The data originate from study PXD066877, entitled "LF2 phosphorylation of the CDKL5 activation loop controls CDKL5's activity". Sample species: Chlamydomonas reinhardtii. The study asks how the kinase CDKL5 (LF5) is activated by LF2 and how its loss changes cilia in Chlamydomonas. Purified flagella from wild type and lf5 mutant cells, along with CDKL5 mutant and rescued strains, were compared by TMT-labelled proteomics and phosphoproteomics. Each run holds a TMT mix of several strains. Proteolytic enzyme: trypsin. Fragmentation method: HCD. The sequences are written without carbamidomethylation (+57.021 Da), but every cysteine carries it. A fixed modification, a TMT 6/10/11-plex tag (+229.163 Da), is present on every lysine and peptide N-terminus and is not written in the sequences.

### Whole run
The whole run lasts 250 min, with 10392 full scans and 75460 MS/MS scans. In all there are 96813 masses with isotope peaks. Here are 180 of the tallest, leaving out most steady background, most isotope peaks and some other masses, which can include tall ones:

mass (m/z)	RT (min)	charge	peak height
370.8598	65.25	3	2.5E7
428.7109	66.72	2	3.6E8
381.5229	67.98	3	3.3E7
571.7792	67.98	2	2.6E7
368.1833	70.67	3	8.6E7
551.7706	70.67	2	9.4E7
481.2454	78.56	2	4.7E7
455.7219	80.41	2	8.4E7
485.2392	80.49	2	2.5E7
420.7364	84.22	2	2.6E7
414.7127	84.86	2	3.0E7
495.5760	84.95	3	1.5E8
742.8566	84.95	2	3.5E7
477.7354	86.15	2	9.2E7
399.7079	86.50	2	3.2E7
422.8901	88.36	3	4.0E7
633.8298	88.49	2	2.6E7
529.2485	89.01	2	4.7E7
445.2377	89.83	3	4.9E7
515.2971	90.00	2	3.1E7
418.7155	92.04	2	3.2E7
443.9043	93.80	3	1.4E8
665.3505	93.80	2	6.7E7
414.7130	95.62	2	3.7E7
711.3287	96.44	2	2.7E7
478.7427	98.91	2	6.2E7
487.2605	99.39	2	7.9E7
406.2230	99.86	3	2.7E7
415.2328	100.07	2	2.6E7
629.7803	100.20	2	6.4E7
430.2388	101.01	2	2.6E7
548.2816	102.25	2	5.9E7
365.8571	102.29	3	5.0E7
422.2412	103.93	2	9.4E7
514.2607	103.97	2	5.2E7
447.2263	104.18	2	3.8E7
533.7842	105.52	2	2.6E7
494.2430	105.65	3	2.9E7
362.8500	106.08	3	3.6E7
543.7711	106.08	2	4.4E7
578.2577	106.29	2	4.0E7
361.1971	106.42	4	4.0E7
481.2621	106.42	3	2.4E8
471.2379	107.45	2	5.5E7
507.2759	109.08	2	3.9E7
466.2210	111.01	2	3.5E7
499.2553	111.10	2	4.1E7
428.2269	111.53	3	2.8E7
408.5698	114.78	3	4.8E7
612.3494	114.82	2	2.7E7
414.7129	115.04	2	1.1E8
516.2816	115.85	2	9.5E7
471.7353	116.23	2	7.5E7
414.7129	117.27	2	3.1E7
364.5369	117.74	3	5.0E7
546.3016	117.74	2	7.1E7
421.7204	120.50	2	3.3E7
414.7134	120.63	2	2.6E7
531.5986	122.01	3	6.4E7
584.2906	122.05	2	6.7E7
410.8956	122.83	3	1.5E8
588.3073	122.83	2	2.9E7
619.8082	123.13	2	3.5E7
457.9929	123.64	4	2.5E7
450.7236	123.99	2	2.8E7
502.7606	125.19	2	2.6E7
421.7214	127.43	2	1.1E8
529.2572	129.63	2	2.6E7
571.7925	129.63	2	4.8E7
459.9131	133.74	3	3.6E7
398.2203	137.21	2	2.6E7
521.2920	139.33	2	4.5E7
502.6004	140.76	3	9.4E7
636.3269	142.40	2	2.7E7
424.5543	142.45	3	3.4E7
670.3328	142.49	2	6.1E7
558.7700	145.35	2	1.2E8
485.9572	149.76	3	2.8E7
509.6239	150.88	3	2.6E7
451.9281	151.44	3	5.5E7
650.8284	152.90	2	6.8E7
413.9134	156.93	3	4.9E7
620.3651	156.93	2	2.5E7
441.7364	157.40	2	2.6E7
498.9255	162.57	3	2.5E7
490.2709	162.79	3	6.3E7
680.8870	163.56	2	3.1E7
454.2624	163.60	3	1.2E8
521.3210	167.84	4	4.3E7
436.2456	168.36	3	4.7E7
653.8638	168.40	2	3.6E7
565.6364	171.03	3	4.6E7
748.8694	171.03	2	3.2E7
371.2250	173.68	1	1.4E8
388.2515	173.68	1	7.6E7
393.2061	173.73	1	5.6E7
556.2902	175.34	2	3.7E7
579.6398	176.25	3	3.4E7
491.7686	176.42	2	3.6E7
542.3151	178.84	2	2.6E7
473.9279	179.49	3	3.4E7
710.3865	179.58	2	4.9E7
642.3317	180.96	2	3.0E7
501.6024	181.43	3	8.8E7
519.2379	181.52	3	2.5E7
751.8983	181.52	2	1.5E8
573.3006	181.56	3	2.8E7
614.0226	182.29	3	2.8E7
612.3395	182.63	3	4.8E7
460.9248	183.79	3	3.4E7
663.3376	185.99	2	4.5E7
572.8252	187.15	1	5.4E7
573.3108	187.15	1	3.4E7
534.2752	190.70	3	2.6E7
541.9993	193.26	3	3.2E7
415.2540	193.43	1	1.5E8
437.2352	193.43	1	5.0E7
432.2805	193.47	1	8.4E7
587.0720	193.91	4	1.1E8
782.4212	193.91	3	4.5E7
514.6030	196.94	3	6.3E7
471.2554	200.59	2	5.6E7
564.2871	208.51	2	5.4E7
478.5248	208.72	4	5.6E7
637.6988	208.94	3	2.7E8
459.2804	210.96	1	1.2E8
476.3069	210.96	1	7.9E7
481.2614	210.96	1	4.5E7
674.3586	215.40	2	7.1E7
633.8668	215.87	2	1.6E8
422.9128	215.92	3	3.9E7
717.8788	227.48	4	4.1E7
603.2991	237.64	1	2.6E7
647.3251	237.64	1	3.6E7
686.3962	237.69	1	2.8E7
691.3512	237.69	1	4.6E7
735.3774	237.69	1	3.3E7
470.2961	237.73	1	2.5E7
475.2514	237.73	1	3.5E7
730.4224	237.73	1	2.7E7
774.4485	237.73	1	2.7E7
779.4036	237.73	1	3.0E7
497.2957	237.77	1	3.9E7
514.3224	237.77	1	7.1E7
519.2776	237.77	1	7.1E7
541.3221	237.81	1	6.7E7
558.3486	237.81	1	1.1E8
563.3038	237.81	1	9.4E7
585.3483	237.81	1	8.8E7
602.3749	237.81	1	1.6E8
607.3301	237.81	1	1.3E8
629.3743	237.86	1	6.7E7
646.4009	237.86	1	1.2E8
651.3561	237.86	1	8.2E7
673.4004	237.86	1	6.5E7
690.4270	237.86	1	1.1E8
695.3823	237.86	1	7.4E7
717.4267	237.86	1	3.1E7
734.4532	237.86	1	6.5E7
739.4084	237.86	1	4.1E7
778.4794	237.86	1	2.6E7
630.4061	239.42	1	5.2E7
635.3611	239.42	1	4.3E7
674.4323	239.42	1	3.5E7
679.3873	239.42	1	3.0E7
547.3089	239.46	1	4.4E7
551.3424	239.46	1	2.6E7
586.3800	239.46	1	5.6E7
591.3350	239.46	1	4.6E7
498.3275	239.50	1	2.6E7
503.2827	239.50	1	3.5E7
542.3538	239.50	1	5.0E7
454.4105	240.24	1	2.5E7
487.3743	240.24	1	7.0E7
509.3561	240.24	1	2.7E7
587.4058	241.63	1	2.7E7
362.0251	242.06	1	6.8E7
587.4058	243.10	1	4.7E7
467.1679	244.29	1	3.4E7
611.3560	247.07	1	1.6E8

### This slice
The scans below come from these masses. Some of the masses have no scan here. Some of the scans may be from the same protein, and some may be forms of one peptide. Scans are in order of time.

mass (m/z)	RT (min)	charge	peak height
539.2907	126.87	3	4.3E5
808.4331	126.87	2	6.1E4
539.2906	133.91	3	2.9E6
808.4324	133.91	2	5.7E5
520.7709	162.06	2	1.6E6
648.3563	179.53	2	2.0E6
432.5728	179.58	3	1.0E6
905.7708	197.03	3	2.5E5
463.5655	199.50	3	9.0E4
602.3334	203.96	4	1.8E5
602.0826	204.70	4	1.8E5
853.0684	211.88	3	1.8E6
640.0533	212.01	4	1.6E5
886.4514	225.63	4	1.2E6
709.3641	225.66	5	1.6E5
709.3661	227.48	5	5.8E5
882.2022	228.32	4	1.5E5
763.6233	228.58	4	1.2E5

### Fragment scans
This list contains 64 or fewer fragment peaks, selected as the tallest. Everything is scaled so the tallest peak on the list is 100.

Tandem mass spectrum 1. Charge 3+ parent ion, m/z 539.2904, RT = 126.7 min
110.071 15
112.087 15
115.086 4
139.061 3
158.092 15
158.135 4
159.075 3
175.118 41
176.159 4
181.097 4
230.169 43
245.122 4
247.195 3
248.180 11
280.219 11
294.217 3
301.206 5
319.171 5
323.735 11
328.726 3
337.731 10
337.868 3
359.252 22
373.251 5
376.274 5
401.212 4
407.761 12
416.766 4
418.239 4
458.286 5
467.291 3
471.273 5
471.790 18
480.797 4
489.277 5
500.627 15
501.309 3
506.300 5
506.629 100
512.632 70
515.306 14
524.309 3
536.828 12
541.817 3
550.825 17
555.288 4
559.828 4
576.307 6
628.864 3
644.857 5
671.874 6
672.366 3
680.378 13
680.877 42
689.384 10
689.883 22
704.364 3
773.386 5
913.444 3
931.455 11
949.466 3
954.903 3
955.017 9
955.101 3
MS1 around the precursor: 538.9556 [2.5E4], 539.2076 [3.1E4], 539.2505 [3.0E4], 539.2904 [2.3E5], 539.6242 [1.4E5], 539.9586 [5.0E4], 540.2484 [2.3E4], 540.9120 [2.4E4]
Explained peaks: {"506.629": "parent-H3PO4(3+)", "230.169": "intact tag", "175.118": "y1", "471.790": "b5-H3PO4(2+)", "550.825": "b7-H3PO4(2+)", "158.092": "y1-NH3", "112.087": "imm R-NH3", "515.306": "b6-H3PO4(2+)", "407.761": "b4-H3PO4(2+)", "931.455": "y10-H3PO4", "337.731": "b2(2+)", "576.307": "y6", "773.386": "y8-H3PO4", "489.277": "y5", "319.171": "y3", "373.251": "b3(2+)", "401.212": "y4-NH3", "418.239": "y4", "555.288": "b6-H2O(2+)", "245.122": "y2-NH3", "704.364": "y7", "159.075": "int. SA", "628.864": "b9-H3PO4(2+)", "328.726": "b2-H2O(2+)", "294.217": "b1(2+)"}
Peptide matches: {"KSAS(ph)QSAVGSR": "high, 98%"}
Source protein: PF6 protein (CHLRE_10g434400v5, Q9ATK5)

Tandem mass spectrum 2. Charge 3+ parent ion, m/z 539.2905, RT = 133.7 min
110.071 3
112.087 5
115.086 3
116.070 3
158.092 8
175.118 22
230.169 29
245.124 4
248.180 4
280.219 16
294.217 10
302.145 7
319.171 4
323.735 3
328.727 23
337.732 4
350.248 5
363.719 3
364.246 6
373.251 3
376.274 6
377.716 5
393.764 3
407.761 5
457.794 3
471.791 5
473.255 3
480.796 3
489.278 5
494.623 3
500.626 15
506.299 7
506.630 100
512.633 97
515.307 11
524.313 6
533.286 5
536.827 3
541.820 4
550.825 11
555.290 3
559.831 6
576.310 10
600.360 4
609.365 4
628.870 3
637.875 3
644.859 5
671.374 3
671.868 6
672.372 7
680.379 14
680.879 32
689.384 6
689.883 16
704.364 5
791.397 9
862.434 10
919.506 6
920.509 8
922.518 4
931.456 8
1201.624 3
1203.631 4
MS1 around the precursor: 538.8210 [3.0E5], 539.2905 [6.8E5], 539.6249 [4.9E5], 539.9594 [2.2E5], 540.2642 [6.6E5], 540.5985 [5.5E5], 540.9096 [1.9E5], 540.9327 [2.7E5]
The same precursor as scan 1, but 7 min later. A modification may sit on another residue here, which would move the fragments between the two sites. The peaks in common include scan 1's b1(2+), y1, y3, y5, y6 and y7.
Explained peaks: {"506.630": "parent-H3PO4(3+)", "230.169": "intact tag", "328.727": "b2-H3PO4(2+)", "175.118": "y1", "515.307": "b6-H3PO4(2+)", "550.825": "b7-H3PO4(2+)", "862.434": "y9", "294.217": "b1(2+)", "576.310": "y6", "791.397": "y8", "158.092": "y1-NH3", "931.456": "y10-H3PO4", "302.145": "y3-NH3", "364.246": "b3-H3PO4(2+)", "704.364": "y7", "377.716": "b2(2+)", "112.087": "imm R-NH3", "533.286": "parent-H2O(3+)", "489.278": "y5", "471.791": "b5-H3PO4(2+)", "407.761": "b4-H3PO4(2+)", "245.124": "y2-NH3", "600.360": "b8-H3PO4(2+)", "319.171": "y3", "555.290": "b6-H2O(2+)", "628.870": "b9-H3PO4(2+)"}
Peptide matches: {"KS(ph)ASQSAVGSR": "high, 99%"}
Source protein: PF6 protein (CHLRE_10g434400v5, Q9ATK5)

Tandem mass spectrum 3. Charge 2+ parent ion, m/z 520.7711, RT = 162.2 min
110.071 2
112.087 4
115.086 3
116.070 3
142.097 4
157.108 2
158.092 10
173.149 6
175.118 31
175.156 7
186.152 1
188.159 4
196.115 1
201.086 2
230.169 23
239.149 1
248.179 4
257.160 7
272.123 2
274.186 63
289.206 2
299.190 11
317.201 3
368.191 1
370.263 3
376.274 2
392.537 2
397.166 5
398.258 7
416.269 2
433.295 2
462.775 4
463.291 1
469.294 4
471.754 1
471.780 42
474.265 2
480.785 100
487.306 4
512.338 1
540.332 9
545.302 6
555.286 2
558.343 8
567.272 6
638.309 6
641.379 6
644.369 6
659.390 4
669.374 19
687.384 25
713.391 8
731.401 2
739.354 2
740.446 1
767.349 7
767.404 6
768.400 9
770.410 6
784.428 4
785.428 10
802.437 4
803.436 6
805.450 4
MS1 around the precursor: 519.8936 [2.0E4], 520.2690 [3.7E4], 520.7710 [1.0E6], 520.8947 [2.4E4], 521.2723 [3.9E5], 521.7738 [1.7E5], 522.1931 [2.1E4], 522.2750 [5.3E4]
Explained peaks: {"274.186": "y2", "471.780": "parent-H3PO4(2+)", "175.118": "y1", "230.169": "intact tag", "669.374": "b5-H3PO4", "158.092": "y1-NH3", "540.332": "b4-H3PO4", "398.258": "b2-H3PO4", "257.160": "y2-NH3", "767.349": "b5", "567.272": "b3", "545.302": "y5", "638.309": "b4", "644.369": "y6", "397.166": "b1", "469.294": "b3-H3PO4", "112.087": "imm R-NH3", "201.086": "int. AE", "474.265": "y4", "739.354": "a5", "157.108": "y1-H2O", "272.123": "int. AAE"}
Peptide matches: {"S(ph)VAAEVR": "high, 99%"}
Source protein: PF6 protein (CHLRE_10g434400v5, Q9ATK5)

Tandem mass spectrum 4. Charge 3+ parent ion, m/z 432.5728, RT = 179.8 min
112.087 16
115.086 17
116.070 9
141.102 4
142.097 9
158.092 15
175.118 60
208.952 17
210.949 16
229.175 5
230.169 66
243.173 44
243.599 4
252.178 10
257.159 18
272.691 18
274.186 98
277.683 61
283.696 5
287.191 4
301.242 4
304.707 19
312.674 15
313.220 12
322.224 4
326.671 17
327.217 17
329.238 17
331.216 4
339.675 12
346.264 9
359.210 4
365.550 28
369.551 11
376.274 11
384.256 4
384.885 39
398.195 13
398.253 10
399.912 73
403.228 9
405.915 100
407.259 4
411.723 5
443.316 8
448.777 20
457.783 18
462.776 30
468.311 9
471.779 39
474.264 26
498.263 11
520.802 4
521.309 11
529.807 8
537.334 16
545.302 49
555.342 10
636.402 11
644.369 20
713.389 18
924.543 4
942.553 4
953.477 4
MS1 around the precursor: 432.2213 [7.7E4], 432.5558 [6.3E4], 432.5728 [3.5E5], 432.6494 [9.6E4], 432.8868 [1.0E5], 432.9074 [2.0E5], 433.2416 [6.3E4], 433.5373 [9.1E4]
Compared with scan 3, the neutral mass is about 255.17 Da heavier. Shared peaks include that scan's y1, y2, y4, y5 and y6.
Explained peaks: {"274.186": "y2", "399.912": "parent-H3PO4(3+)", "230.169": "intact tag", "277.683": "b3-H3PO4(2+)", "175.118": "y1", "545.302": "y5", "243.173": "b2(2+)", "462.776": "b7-H3PO4(2+)", "474.264": "y4", "644.369": "y6", "713.389": "y7-H3PO4", "257.159": "y2-NH3", "327.217": "b4-H3PO4(2+)", "329.238": "b1", "326.671": "b3(2+)", "112.087": "imm R-NH3", "158.092": "y1-NH3", "398.253": "b6-H3PO4(2+)", "468.311": "b2-NH3", "403.228": "y3", "411.723": "b5(2+)", "924.543": "b7-H3PO4", "301.242": "a1"}
Peptide matches: {"VRS(ph)VAAEVR": "high, 99%"}
Source protein: PF6 protein (CHLRE_10g434400v5, Q9ATK5)

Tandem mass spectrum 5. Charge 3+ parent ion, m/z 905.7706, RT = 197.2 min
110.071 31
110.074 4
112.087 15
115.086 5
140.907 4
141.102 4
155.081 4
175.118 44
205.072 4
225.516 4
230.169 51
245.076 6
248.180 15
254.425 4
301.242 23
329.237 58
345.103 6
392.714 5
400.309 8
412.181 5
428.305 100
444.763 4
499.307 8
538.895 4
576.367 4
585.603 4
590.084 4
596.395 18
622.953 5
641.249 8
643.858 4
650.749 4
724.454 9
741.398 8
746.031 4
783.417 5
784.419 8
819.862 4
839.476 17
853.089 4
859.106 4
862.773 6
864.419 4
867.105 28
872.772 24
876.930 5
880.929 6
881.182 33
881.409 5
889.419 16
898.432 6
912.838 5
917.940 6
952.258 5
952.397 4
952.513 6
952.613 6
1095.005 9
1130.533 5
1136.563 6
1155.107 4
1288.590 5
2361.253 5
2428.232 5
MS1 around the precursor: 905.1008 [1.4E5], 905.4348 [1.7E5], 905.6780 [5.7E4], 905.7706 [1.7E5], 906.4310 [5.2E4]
Explained peaks: {"428.305": "b2", "329.237": "b1", "230.169": "intact tag", "175.118": "y1", "110.071": "imm H", "301.242": "a1", "596.395": "b4", "839.476": "b6", "112.087": "imm R-NH3", "724.454": "b5", "499.307": "y4", "784.419": "y8-H3PO4 13C", "400.309": "a2", "345.103": "int. DGGD", "245.076": "int. DE", "783.417": "y8-H3PO4", "412.181": "int. PAQD"}
Peptide matches: {"VVPAQDGGDEAAVAAHDAGSS(ph)PARR with an M+2 precursor": "medium, 70%", "VVPAQDGGDEAAVAAHDAGS(ph)SPARR with an M+2 precursor": "very low, 20%"}
Source protein: PF6 protein (CHLRE_10g434400v5, Q9ATK5)

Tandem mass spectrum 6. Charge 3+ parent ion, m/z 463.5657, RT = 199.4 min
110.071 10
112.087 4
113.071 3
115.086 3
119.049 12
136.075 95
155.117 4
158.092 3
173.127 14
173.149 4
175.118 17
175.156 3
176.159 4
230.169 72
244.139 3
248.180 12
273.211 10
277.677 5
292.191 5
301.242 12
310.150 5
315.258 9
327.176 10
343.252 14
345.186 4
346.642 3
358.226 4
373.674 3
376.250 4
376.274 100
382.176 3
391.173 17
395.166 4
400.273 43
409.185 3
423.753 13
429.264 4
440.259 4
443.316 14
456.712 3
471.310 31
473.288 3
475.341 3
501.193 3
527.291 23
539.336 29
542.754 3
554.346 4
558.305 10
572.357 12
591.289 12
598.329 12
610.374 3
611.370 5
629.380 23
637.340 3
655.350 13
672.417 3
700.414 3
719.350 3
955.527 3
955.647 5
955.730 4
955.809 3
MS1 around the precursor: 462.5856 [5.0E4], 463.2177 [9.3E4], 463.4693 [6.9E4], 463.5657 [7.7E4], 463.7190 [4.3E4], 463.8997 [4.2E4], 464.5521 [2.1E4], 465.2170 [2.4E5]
Explained peaks: {"230.169": "intact tag", "400.273": "b2", "471.310": "b3", "629.380": "b5", "175.118": "y1", "391.173": "y3-H3PO4", "443.316": "a3", "343.252": "b1", "572.357": "b4", "591.289": "y5-H3PO4", "315.258": "a1", "611.370": "b5-H2O", "112.087": "imm R-NH3", "554.346": "b4-H2O", "244.139": "y2-H3PO4", "700.414": "b6", "672.417": "a6", "719.350": "y7-H3PO4", "158.092": "y1-NH3"}
Peptide matches: {"LGATGASIM(ox)S(ph)R": "medium, 75%", "LGATGAS(ph)IM(ox)SR": "very low, 20%"}
Source protein: PF6 protein (CHLRE_10g434400v5, Q9ATK5)

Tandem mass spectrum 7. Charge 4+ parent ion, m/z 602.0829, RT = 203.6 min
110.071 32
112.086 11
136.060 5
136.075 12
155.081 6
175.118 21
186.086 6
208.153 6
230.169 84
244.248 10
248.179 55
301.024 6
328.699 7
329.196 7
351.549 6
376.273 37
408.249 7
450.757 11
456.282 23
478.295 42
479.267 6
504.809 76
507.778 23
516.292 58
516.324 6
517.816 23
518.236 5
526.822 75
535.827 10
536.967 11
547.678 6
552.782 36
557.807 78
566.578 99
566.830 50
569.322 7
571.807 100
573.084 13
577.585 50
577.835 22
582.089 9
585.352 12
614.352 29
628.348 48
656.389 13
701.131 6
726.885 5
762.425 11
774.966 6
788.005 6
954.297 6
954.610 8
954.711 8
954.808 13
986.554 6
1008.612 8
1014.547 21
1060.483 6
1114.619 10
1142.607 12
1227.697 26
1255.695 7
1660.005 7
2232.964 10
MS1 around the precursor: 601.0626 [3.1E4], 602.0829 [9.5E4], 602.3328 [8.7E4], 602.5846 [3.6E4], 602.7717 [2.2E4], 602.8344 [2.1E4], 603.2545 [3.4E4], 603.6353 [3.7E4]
Explained peaks: {"571.807": "b10(2+)", "230.169": "intact tag", "526.822": "y8-H3PO4(2+)", "577.585": "parent-H3PO4(4+)", "628.348": "b11(2+)", "478.295": "y7-H3PO4(2+)", "376.273": "y1", "1227.697": "a11", "507.778": "b9(2+)", "577.835": "parent-H3PO4(4+) 13C", "1014.547": "b9", "1142.607": "b10", "112.086": "imm R-NH3", "450.757": "b7(2+)", "1255.695": "b11", "986.554": "a9", "186.086": "int. AGG", "479.267": "b8(2+)"}
Peptide matches: {"RGLESAGGGQLPPVTS(ph)GRK": "low, 50%", "RGLESAGGGQLPPVT(ph)SGRK": "low, 40%"}
Source protein: PF6 protein (CHLRE_10g434400v5, Q9ATK5)

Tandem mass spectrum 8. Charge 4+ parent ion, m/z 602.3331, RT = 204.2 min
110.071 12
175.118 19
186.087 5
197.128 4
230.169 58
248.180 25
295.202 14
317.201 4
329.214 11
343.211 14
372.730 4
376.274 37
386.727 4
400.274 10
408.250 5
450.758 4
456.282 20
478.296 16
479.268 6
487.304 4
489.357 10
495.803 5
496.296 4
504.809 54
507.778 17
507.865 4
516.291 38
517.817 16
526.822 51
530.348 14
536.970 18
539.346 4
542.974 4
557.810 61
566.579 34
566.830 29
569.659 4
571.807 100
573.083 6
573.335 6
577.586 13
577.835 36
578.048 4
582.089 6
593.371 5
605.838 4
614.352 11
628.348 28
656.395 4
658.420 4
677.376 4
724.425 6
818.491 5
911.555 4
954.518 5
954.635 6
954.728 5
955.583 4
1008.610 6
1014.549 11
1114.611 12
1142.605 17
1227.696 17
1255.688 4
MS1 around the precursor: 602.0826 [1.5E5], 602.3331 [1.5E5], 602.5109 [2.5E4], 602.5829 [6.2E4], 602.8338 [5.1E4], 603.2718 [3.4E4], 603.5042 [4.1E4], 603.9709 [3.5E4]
Explained peaks: {"571.807": "b10(2+)", "230.169": "intact tag", "526.822": "y8-H3PO4(2+)", "376.274": "y1", "577.835": "parent-H3PO4(4+) 13C", "628.348": "b11(2+)", "507.778": "b9(2+)", "1142.605": "b10", "1227.696": "a11", "478.296": "y7-H3PO4(2+)", "343.211": "b4(2+)", "295.202": "y3(2+)", "577.586": "parent-H3PO4(4+)", "1114.611": "a10", "1014.549": "b9", "479.268": "b8(2+)", "186.087": "int. AGG", "1255.688": "b11", "386.727": "b5(2+)", "450.758": "b7(2+)", "539.346": "b3-NH3", "658.420": "y4-H3PO4", "955.583": "y7-H3PO4"}
Peptide matches: {"RGLESAGGGQLPPVTS(ph)GRK with an M+1 precursor": "fairly high, 85%", "RGLESAGGGQLPPVT(ph)SGRK with an M+1 precursor": "very low, 10%"}
Source protein: PF6 protein (CHLRE_10g434400v5, Q9ATK5)

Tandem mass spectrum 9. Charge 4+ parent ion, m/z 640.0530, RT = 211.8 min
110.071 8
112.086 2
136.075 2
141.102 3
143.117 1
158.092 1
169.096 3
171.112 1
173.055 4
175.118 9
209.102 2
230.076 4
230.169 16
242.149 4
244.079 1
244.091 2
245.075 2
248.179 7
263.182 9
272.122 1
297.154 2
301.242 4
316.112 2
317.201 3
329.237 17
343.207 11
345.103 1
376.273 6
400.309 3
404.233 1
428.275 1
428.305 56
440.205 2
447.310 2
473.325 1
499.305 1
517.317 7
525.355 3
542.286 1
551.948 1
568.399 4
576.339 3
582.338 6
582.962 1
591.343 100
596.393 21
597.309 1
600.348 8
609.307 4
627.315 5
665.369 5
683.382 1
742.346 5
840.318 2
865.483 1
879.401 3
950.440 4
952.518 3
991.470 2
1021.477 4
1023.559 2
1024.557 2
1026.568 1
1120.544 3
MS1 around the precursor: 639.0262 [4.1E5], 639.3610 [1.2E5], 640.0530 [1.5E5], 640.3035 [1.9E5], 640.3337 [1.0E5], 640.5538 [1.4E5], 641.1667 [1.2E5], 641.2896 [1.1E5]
Explained peaks: {"428.305": "b2", "596.393": "b4", "329.237": "b1", "230.169": "intact tag", "343.207": "y3", "175.118": "y1", "110.071": "imm H", "627.315": "y7-H3PO4", "742.346": "y8-H3PO4", "230.076": "int. DGG", "568.399": "a4", "301.242": "a1", "1021.477": "y11-H3PO4", "242.149": "int. AAV", "173.055": "int. DG", "950.440": "y10-H3PO4", "169.096": "int. PA", "400.309": "a2", "879.401": "y9-H3PO4", "141.102": "int. PA-CO", "525.355": "b3", "1120.544": "y12-H3PO4", "440.205": "y9-H3PO4(2+)", "840.318": "y8", "245.075": "int. DE", "244.091": "int. QD", "316.112": "int. DEA", "297.154": "int. PAQ", "209.102": "int. AH", "112.086": "imm R-NH3", "143.117": "int. AV-CO", "158.092": "y1-NH3", "345.103": "int. DGGD", "272.122": "int. EAA", "171.112": "int. AV"}
Peptide matches: {"VVPAQDGGDEAAVAAHDAGSS(ph)PAR": "medium, 75%", "VVPAQDGGDEAAVAAHDAGS(ph)SPAR": "very low, 20%"}
Source protein: PF6 protein (CHLRE_10g434400v5, Q9ATK5)

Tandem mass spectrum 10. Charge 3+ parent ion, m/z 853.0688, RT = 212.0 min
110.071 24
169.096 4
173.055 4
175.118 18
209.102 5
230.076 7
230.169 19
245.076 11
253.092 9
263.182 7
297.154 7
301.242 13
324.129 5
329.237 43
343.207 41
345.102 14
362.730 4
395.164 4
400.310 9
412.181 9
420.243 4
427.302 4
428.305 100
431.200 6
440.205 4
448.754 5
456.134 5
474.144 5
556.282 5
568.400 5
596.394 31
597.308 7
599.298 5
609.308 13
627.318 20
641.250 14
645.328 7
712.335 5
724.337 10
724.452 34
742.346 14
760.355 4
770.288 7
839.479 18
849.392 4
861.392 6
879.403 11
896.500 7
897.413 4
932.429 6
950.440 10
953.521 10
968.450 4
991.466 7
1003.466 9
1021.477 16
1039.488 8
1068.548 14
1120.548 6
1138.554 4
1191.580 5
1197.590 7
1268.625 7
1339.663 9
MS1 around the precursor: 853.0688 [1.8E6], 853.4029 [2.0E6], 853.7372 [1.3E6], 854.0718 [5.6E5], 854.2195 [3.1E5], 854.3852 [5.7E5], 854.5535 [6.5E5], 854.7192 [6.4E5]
Explained peaks: {"428.305": "b2", "329.237": "b1", "343.207": "y3", "724.452": "b5", "596.394": "b4", "110.071": "imm H", "627.318": "y7-H3PO4", "230.169": "intact tag", "839.479": "b6", "175.118": "y1", "1021.477": "y11-H3PO4", "1068.548": "b9", "742.346": "y8-H3PO4", "345.102": "int. DGGD", "301.242": "a1", "245.076": "int. DE", "879.403": "y9-H3PO4", "953.521": "b8", "950.440": "y10-H3PO4", "1339.663": "b12", "412.181": "int. PAQD", "400.310": "a2", "253.092": "int. HD", "1197.590": "b10", "297.154": "int. PAQ", "230.076": "int. DGG", "896.500": "b7", "1268.625": "b11", "1120.548": "y12-H3PO4", "1191.580": "y13-H3PO4", "556.282": "y6-H3PO4", "209.102": "int. AH", "324.129": "int. AHD", "568.400": "a4", "169.096": "int. PA", "173.055": "int. DG", "440.205": "y9-H3PO4(2+)", "395.164": "int. AAHD"}
Peptide matches: {"VVPAQDGGDEAAVAAHDAGSS(ph)PAR": "fairly high, 90%", "VVPAQDGGDEAAVAAHDAGS(ph)SPAR": "very low, 5%"}
Source protein: PF6 protein (CHLRE_10g434400v5, Q9ATK5)

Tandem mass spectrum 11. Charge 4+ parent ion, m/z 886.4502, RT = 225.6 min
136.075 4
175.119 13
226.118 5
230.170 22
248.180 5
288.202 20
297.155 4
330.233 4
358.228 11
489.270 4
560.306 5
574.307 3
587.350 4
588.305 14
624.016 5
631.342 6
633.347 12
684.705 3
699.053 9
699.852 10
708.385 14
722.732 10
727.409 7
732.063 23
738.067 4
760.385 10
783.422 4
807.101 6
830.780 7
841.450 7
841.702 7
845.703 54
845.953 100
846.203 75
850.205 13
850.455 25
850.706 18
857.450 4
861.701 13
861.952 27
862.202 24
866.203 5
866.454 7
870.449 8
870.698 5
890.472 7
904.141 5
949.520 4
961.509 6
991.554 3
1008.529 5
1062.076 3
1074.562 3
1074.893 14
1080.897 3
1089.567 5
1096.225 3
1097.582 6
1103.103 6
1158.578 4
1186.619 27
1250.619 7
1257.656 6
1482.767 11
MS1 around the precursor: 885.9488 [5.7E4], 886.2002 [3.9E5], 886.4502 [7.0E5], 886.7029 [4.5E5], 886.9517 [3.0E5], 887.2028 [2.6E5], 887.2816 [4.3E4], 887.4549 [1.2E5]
Explained peaks: {"861.952": "parent-H3PO4(4+) 13C", "1186.619": "y12-CH4SO", "862.202": "parent-H3PO4(4+) 13C2", "230.170": "intact tag", "288.202": "y2", "588.305": "b9(2+)", "861.701": "parent-H3PO4(4+)", "175.119": "y1", "1482.767": "y16-CH4SO", "358.228": "b1", "699.852": "b12-H3PO4(2+)", "760.385": "b5", "727.409": "y7-CH4SO", "1250.619": "y12", "890.472": "y8-CH4SO", "631.342": "b4", "1257.656": "y13-CH4SO", "961.509": "y9-CH4SO", "1089.567": "y11-CH4SO", "560.306": "b3", "489.270": "b2", "136.075": "imm Y", "330.233": "a1", "587.350": "y5", "949.520": "b15-H3PO4(2+)", "1158.578": "b9-NH3", "1062.076": "b18-H3PO4(2+)"}
Peptide matches: {"QMAAESTARPGS(ph)AAKPGAAPGAAYGM(ox)AVELR with an M+1 precursor": "fairly high, 85%", "something unlisted": "very low, 15%"}
Source protein: PF6 protein (CHLRE_10g434400v5, Q9ATK5)

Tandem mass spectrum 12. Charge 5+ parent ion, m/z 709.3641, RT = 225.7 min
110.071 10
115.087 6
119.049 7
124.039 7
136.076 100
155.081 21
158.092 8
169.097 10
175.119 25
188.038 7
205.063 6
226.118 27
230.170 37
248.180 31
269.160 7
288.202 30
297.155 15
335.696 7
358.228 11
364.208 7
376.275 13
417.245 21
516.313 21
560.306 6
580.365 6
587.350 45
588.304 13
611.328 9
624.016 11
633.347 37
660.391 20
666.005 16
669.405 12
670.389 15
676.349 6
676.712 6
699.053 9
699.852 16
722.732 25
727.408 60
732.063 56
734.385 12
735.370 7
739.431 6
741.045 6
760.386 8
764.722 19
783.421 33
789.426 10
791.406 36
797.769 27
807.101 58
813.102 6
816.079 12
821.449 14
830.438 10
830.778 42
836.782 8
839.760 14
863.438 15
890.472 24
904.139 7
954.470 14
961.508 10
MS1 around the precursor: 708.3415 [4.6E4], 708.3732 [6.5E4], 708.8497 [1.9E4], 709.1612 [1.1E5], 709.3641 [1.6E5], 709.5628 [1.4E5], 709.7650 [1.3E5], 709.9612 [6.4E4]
Explained peaks: {"136.076": "imm Y", "727.408": "y7-CH4SO", "587.350": "y5", "230.170": "intact tag", "791.406": "y7", "288.202": "y2", "226.118": "int. PGA", "175.119": "y1", "890.472": "y8-CH4SO", "516.313": "y4", "417.245": "y3", "764.722": "b19(3+)", "666.005": "b15(3+)", "699.852": "b12-H3PO4(2+)", "863.438": "b23(3+)", "670.389": "y6-CH4SO", "297.155": "int. PGAA", "839.760": "b22(3+)", "954.470": "y8", "588.304": "b9(2+)", "816.079": "b21(3+)", "734.385": "y6", "358.228": "b1", "961.508": "y9-CH4SO", "760.386": "b5", "158.092": "y1-NH3", "735.370": "b13-H3PO4(2+)", "560.306": "b3", "741.045": "b18(3+)"}
Peptide matches: {"QMAAESTARPGS(ph)AAKPGAAPGAAYGM(ox)AVELR with an M+1 precursor": "low, 50%", "QMAAES(ph)TARPGSAAKPGAAPGAAYGM(ox)AVELR with an M+1 precursor": "low, 40%", "QMAAEST(ph)ARPGSAAKPGAAPGAAYGM(ox)AVELR with an M+1 precursor": "very low, 5%"}
Source protein: PF6 protein (CHLRE_10g434400v5, Q9ATK5)

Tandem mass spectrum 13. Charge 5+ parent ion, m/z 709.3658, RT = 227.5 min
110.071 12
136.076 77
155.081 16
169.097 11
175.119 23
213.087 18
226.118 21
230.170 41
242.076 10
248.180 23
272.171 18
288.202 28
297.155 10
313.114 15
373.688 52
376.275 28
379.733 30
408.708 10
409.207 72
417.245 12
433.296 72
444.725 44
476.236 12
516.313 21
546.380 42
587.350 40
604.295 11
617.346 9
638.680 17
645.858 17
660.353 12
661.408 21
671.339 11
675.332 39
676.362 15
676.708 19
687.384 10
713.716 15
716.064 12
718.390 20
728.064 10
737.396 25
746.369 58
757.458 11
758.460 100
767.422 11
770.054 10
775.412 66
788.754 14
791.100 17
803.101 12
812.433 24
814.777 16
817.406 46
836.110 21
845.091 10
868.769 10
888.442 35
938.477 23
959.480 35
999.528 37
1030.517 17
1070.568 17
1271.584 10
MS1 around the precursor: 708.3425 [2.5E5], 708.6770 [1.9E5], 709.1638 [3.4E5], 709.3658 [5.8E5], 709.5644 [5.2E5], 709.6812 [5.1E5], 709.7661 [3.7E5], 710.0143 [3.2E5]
Explained peaks: {"136.076": "imm Y", "775.412": "y7", "746.369": "b18(3+)", "230.170": "intact tag", "587.350": "y5", "288.202": "y2", "175.119": "y1", "938.477": "y8", "226.118": "int. PGA", "516.313": "y4", "718.390": "y6", "417.245": "y3", "671.339": "b15(3+)", "770.054": "b19(3+)", "297.155": "int. PGAA", "845.091": "b22(3+)", "868.769": "b23(3+)"}
Peptide matches: {"QM(ox)AAES(ph)TARPGSAAKPGAAPGAAYGMAVELR with an M+1 precursor": "low, 60%", "QM(ox)AAEST(ph)ARPGSAAKPGAAPGAAYGMAVELR with an M+1 precursor": "very low, 10%", "QM(ox)AAESTARPGSAAKPGAAPGAAY(ph)GMAVELR with an M+1 precursor": "very low, 5%", "QM(ox)AAESTARPGS(ph)AAKPGAAPGAAYGMAVELR with an M+1 precursor": "very low, 5%", "something unlisted": "very low, 20%"}
Source protein: PF6 protein (CHLRE_10g434400v5, Q9ATK5)

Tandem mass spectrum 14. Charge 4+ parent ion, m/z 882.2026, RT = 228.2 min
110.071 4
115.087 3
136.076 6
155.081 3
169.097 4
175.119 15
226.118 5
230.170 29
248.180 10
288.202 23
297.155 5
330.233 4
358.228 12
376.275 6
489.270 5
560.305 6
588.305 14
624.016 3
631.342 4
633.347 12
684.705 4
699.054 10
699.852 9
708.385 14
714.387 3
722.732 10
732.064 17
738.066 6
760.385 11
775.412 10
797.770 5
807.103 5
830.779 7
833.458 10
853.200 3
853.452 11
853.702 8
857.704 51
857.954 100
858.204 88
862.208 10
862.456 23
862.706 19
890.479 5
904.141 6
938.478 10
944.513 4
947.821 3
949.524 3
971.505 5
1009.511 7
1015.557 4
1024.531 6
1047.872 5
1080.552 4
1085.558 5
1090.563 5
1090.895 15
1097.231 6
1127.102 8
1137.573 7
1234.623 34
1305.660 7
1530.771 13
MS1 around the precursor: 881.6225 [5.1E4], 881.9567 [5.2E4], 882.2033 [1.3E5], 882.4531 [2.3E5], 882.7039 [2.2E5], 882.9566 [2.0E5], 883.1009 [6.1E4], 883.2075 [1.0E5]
Explained peaks: {"857.954": "parent-H3PO4(4+) 13C", "858.204": "parent-H3PO4(4+) 13C2", "857.704": "parent-H3PO4(4+)", "1234.623": "y12", "230.170": "intact tag", "288.202": "y2", "175.119": "y1", "588.305": "b9(2+)", "1530.771": "y16", "358.228": "b1", "760.385": "b5", "775.412": "y7", "938.478": "y8", "699.852": "b12-H3PO4(2+)", "1127.102": "y22-H3PO4(2+)", "1009.511": "y9", "1137.573": "y11", "1305.660": "y13", "136.076": "imm Y", "560.305": "b3", "226.118": "int. PGA", "297.155": "int. PGAA", "489.270": "b2", "631.342": "b4", "1015.557": "y19(2+)", "330.233": "a1", "944.513": "y17(2+)", "1080.552": "y10", "949.524": "b15-H3PO4(2+)"}
Peptide matches: {"QMAAESTARPGS(ph)AAKPGAAPGAAYGMAVELR": "fairly high, 95%"}
Source protein: PF6 protein (CHLRE_10g434400v5, Q9ATK5)

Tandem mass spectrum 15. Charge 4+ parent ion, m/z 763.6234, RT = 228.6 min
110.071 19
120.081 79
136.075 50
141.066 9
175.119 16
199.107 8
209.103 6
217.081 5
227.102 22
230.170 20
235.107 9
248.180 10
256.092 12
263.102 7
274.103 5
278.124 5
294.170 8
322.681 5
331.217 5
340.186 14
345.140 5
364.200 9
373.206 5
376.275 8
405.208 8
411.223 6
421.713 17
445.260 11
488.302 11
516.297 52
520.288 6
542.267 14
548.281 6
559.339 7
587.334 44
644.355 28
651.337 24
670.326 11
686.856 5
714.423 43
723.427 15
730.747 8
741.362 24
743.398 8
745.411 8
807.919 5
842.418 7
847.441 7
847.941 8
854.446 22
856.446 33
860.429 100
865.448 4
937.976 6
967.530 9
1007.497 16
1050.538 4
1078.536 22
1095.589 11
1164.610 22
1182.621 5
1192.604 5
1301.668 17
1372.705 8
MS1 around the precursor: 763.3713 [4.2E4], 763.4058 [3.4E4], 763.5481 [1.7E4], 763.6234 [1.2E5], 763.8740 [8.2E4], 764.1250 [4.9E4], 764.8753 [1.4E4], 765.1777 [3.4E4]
Explained peaks: {"860.429": "b8", "120.081": "imm F", "516.297": "b4", "136.075": "imm Y", "587.334": "b5", "856.446": "y15-H3PO4(2+)", "644.355": "b6", "741.362": "y6", "651.337": "y11-H3PO4(2+)", "1078.536": "b10", "854.446": "y7", "227.102": "int. PE", "1164.610": "y10-H3PO4", "230.170": "intact tag", "110.071": "imm H", "1301.668": "y11-H3PO4", "175.119": "y1", "1007.497": "b9", "340.186": "int. PEL", "542.267": "y4", "256.092": "int. GTD-H2O", "445.260": "b3", "1095.589": "y9", "488.302": "a4", "670.326": "y5", "967.530": "y8", "235.107": "int. AY", "405.208": "y3", "199.107": "int. PE-CO", "743.398": "y13-H3PO4(2+)", "1372.705": "y12-H3PO4", "559.339": "a5", "263.102": "int. DF", "842.418": "b8-H2O", "411.223": "int. PELA", "937.976": "y16-H3PO4(2+)", "209.103": "int. AH", "548.281": "int. PELAH", "686.856": "y12-H3PO4(2+)", "807.919": "y14-H3PO4(2+)", "274.103": "int. GTD", "217.081": "int. TD", "331.217": "b1", "345.140": "int. AGTD", "1050.538": "a10"}
Peptide matches: {"TGGAAGTDFAYPELAHS(ph)QILAQHTER with an M+1 precursor": "high, 99%"}
Source protein: PF6 protein (CHLRE_10g434400v5, Q9ATK5)

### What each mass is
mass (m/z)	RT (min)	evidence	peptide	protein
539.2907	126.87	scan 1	KSAS(ph)QSAVGSR	PF6 protein (Q9ATK5)
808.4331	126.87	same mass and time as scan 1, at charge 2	KSAS(ph)QSAVGSR	PF6 protein (Q9ATK5)
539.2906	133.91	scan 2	KS(ph)ASQSAVGSR	PF6 protein (Q9ATK5)
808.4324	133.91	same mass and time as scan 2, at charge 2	KS(ph)ASQSAVGSR	PF6 protein (Q9ATK5)
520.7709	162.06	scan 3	S(ph)VAAEVR	PF6 protein (Q9ATK5)
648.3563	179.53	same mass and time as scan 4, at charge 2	VRS(ph)VAAEVR	PF6 protein (Q9ATK5)
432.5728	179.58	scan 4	VRS(ph)VAAEVR	PF6 protein (Q9ATK5)
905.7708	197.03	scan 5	VVPAQDGGDEAAVAAHDAGSS(ph)PARR with an M+2 precursor (site uncertain)	PF6 protein (Q9ATK5)
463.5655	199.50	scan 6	LGATGASIM(ox)S(ph)R (site uncertain)	PF6 protein (Q9ATK5)
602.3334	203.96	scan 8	RGLESAGGGQLPPVTS(ph)GRK with an M+1 precursor (site uncertain)	PF6 protein (Q9ATK5)
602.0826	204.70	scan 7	RGLESAGGGQLPPVTS(ph)GRK (site uncertain)	PF6 protein (Q9ATK5)
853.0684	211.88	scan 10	VVPAQDGGDEAAVAAHDAGSS(ph)PAR (site uncertain)	PF6 protein (Q9ATK5)
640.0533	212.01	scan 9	VVPAQDGGDEAAVAAHDAGSS(ph)PAR (site uncertain)	PF6 protein (Q9ATK5)
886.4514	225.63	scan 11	QMAAESTARPGS(ph)AAKPGAAPGAAYGM(ox)AVELR with an M+1 precursor	PF6 protein (Q9ATK5)
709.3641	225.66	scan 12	QMAAESTARPGS(ph)AAKPGAAPGAAYGM(ox)AVELR with an M+1 precursor (site uncertain)	PF6 protein (Q9ATK5)
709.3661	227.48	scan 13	QM(ox)AAES(ph)TARPGSAAKPGAAPGAAYGMAVELR with an M+1 precursor (site uncertain)	PF6 protein (Q9ATK5)
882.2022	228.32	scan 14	QMAAESTARPGS(ph)AAKPGAAPGAAYGMAVELR	PF6 protein (Q9ATK5)
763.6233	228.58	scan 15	TGGAAGTDFAYPELAHS(ph)QILAQHTER with an M+1 precursor	PF6 protein (Q9ATK5)

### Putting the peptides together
- Scans 1, 2, 3, 4, 5, 6, 7, 8, 9, 10, 11, 12, 13, 14 and 15: 9 peptides of PF6 protein (CHLRE_10g434400v5, Q9ATK5). These scans cover residues 1651-1681, 1849-1857, 1991-2027 and 2191-2243 of its 2301 residues.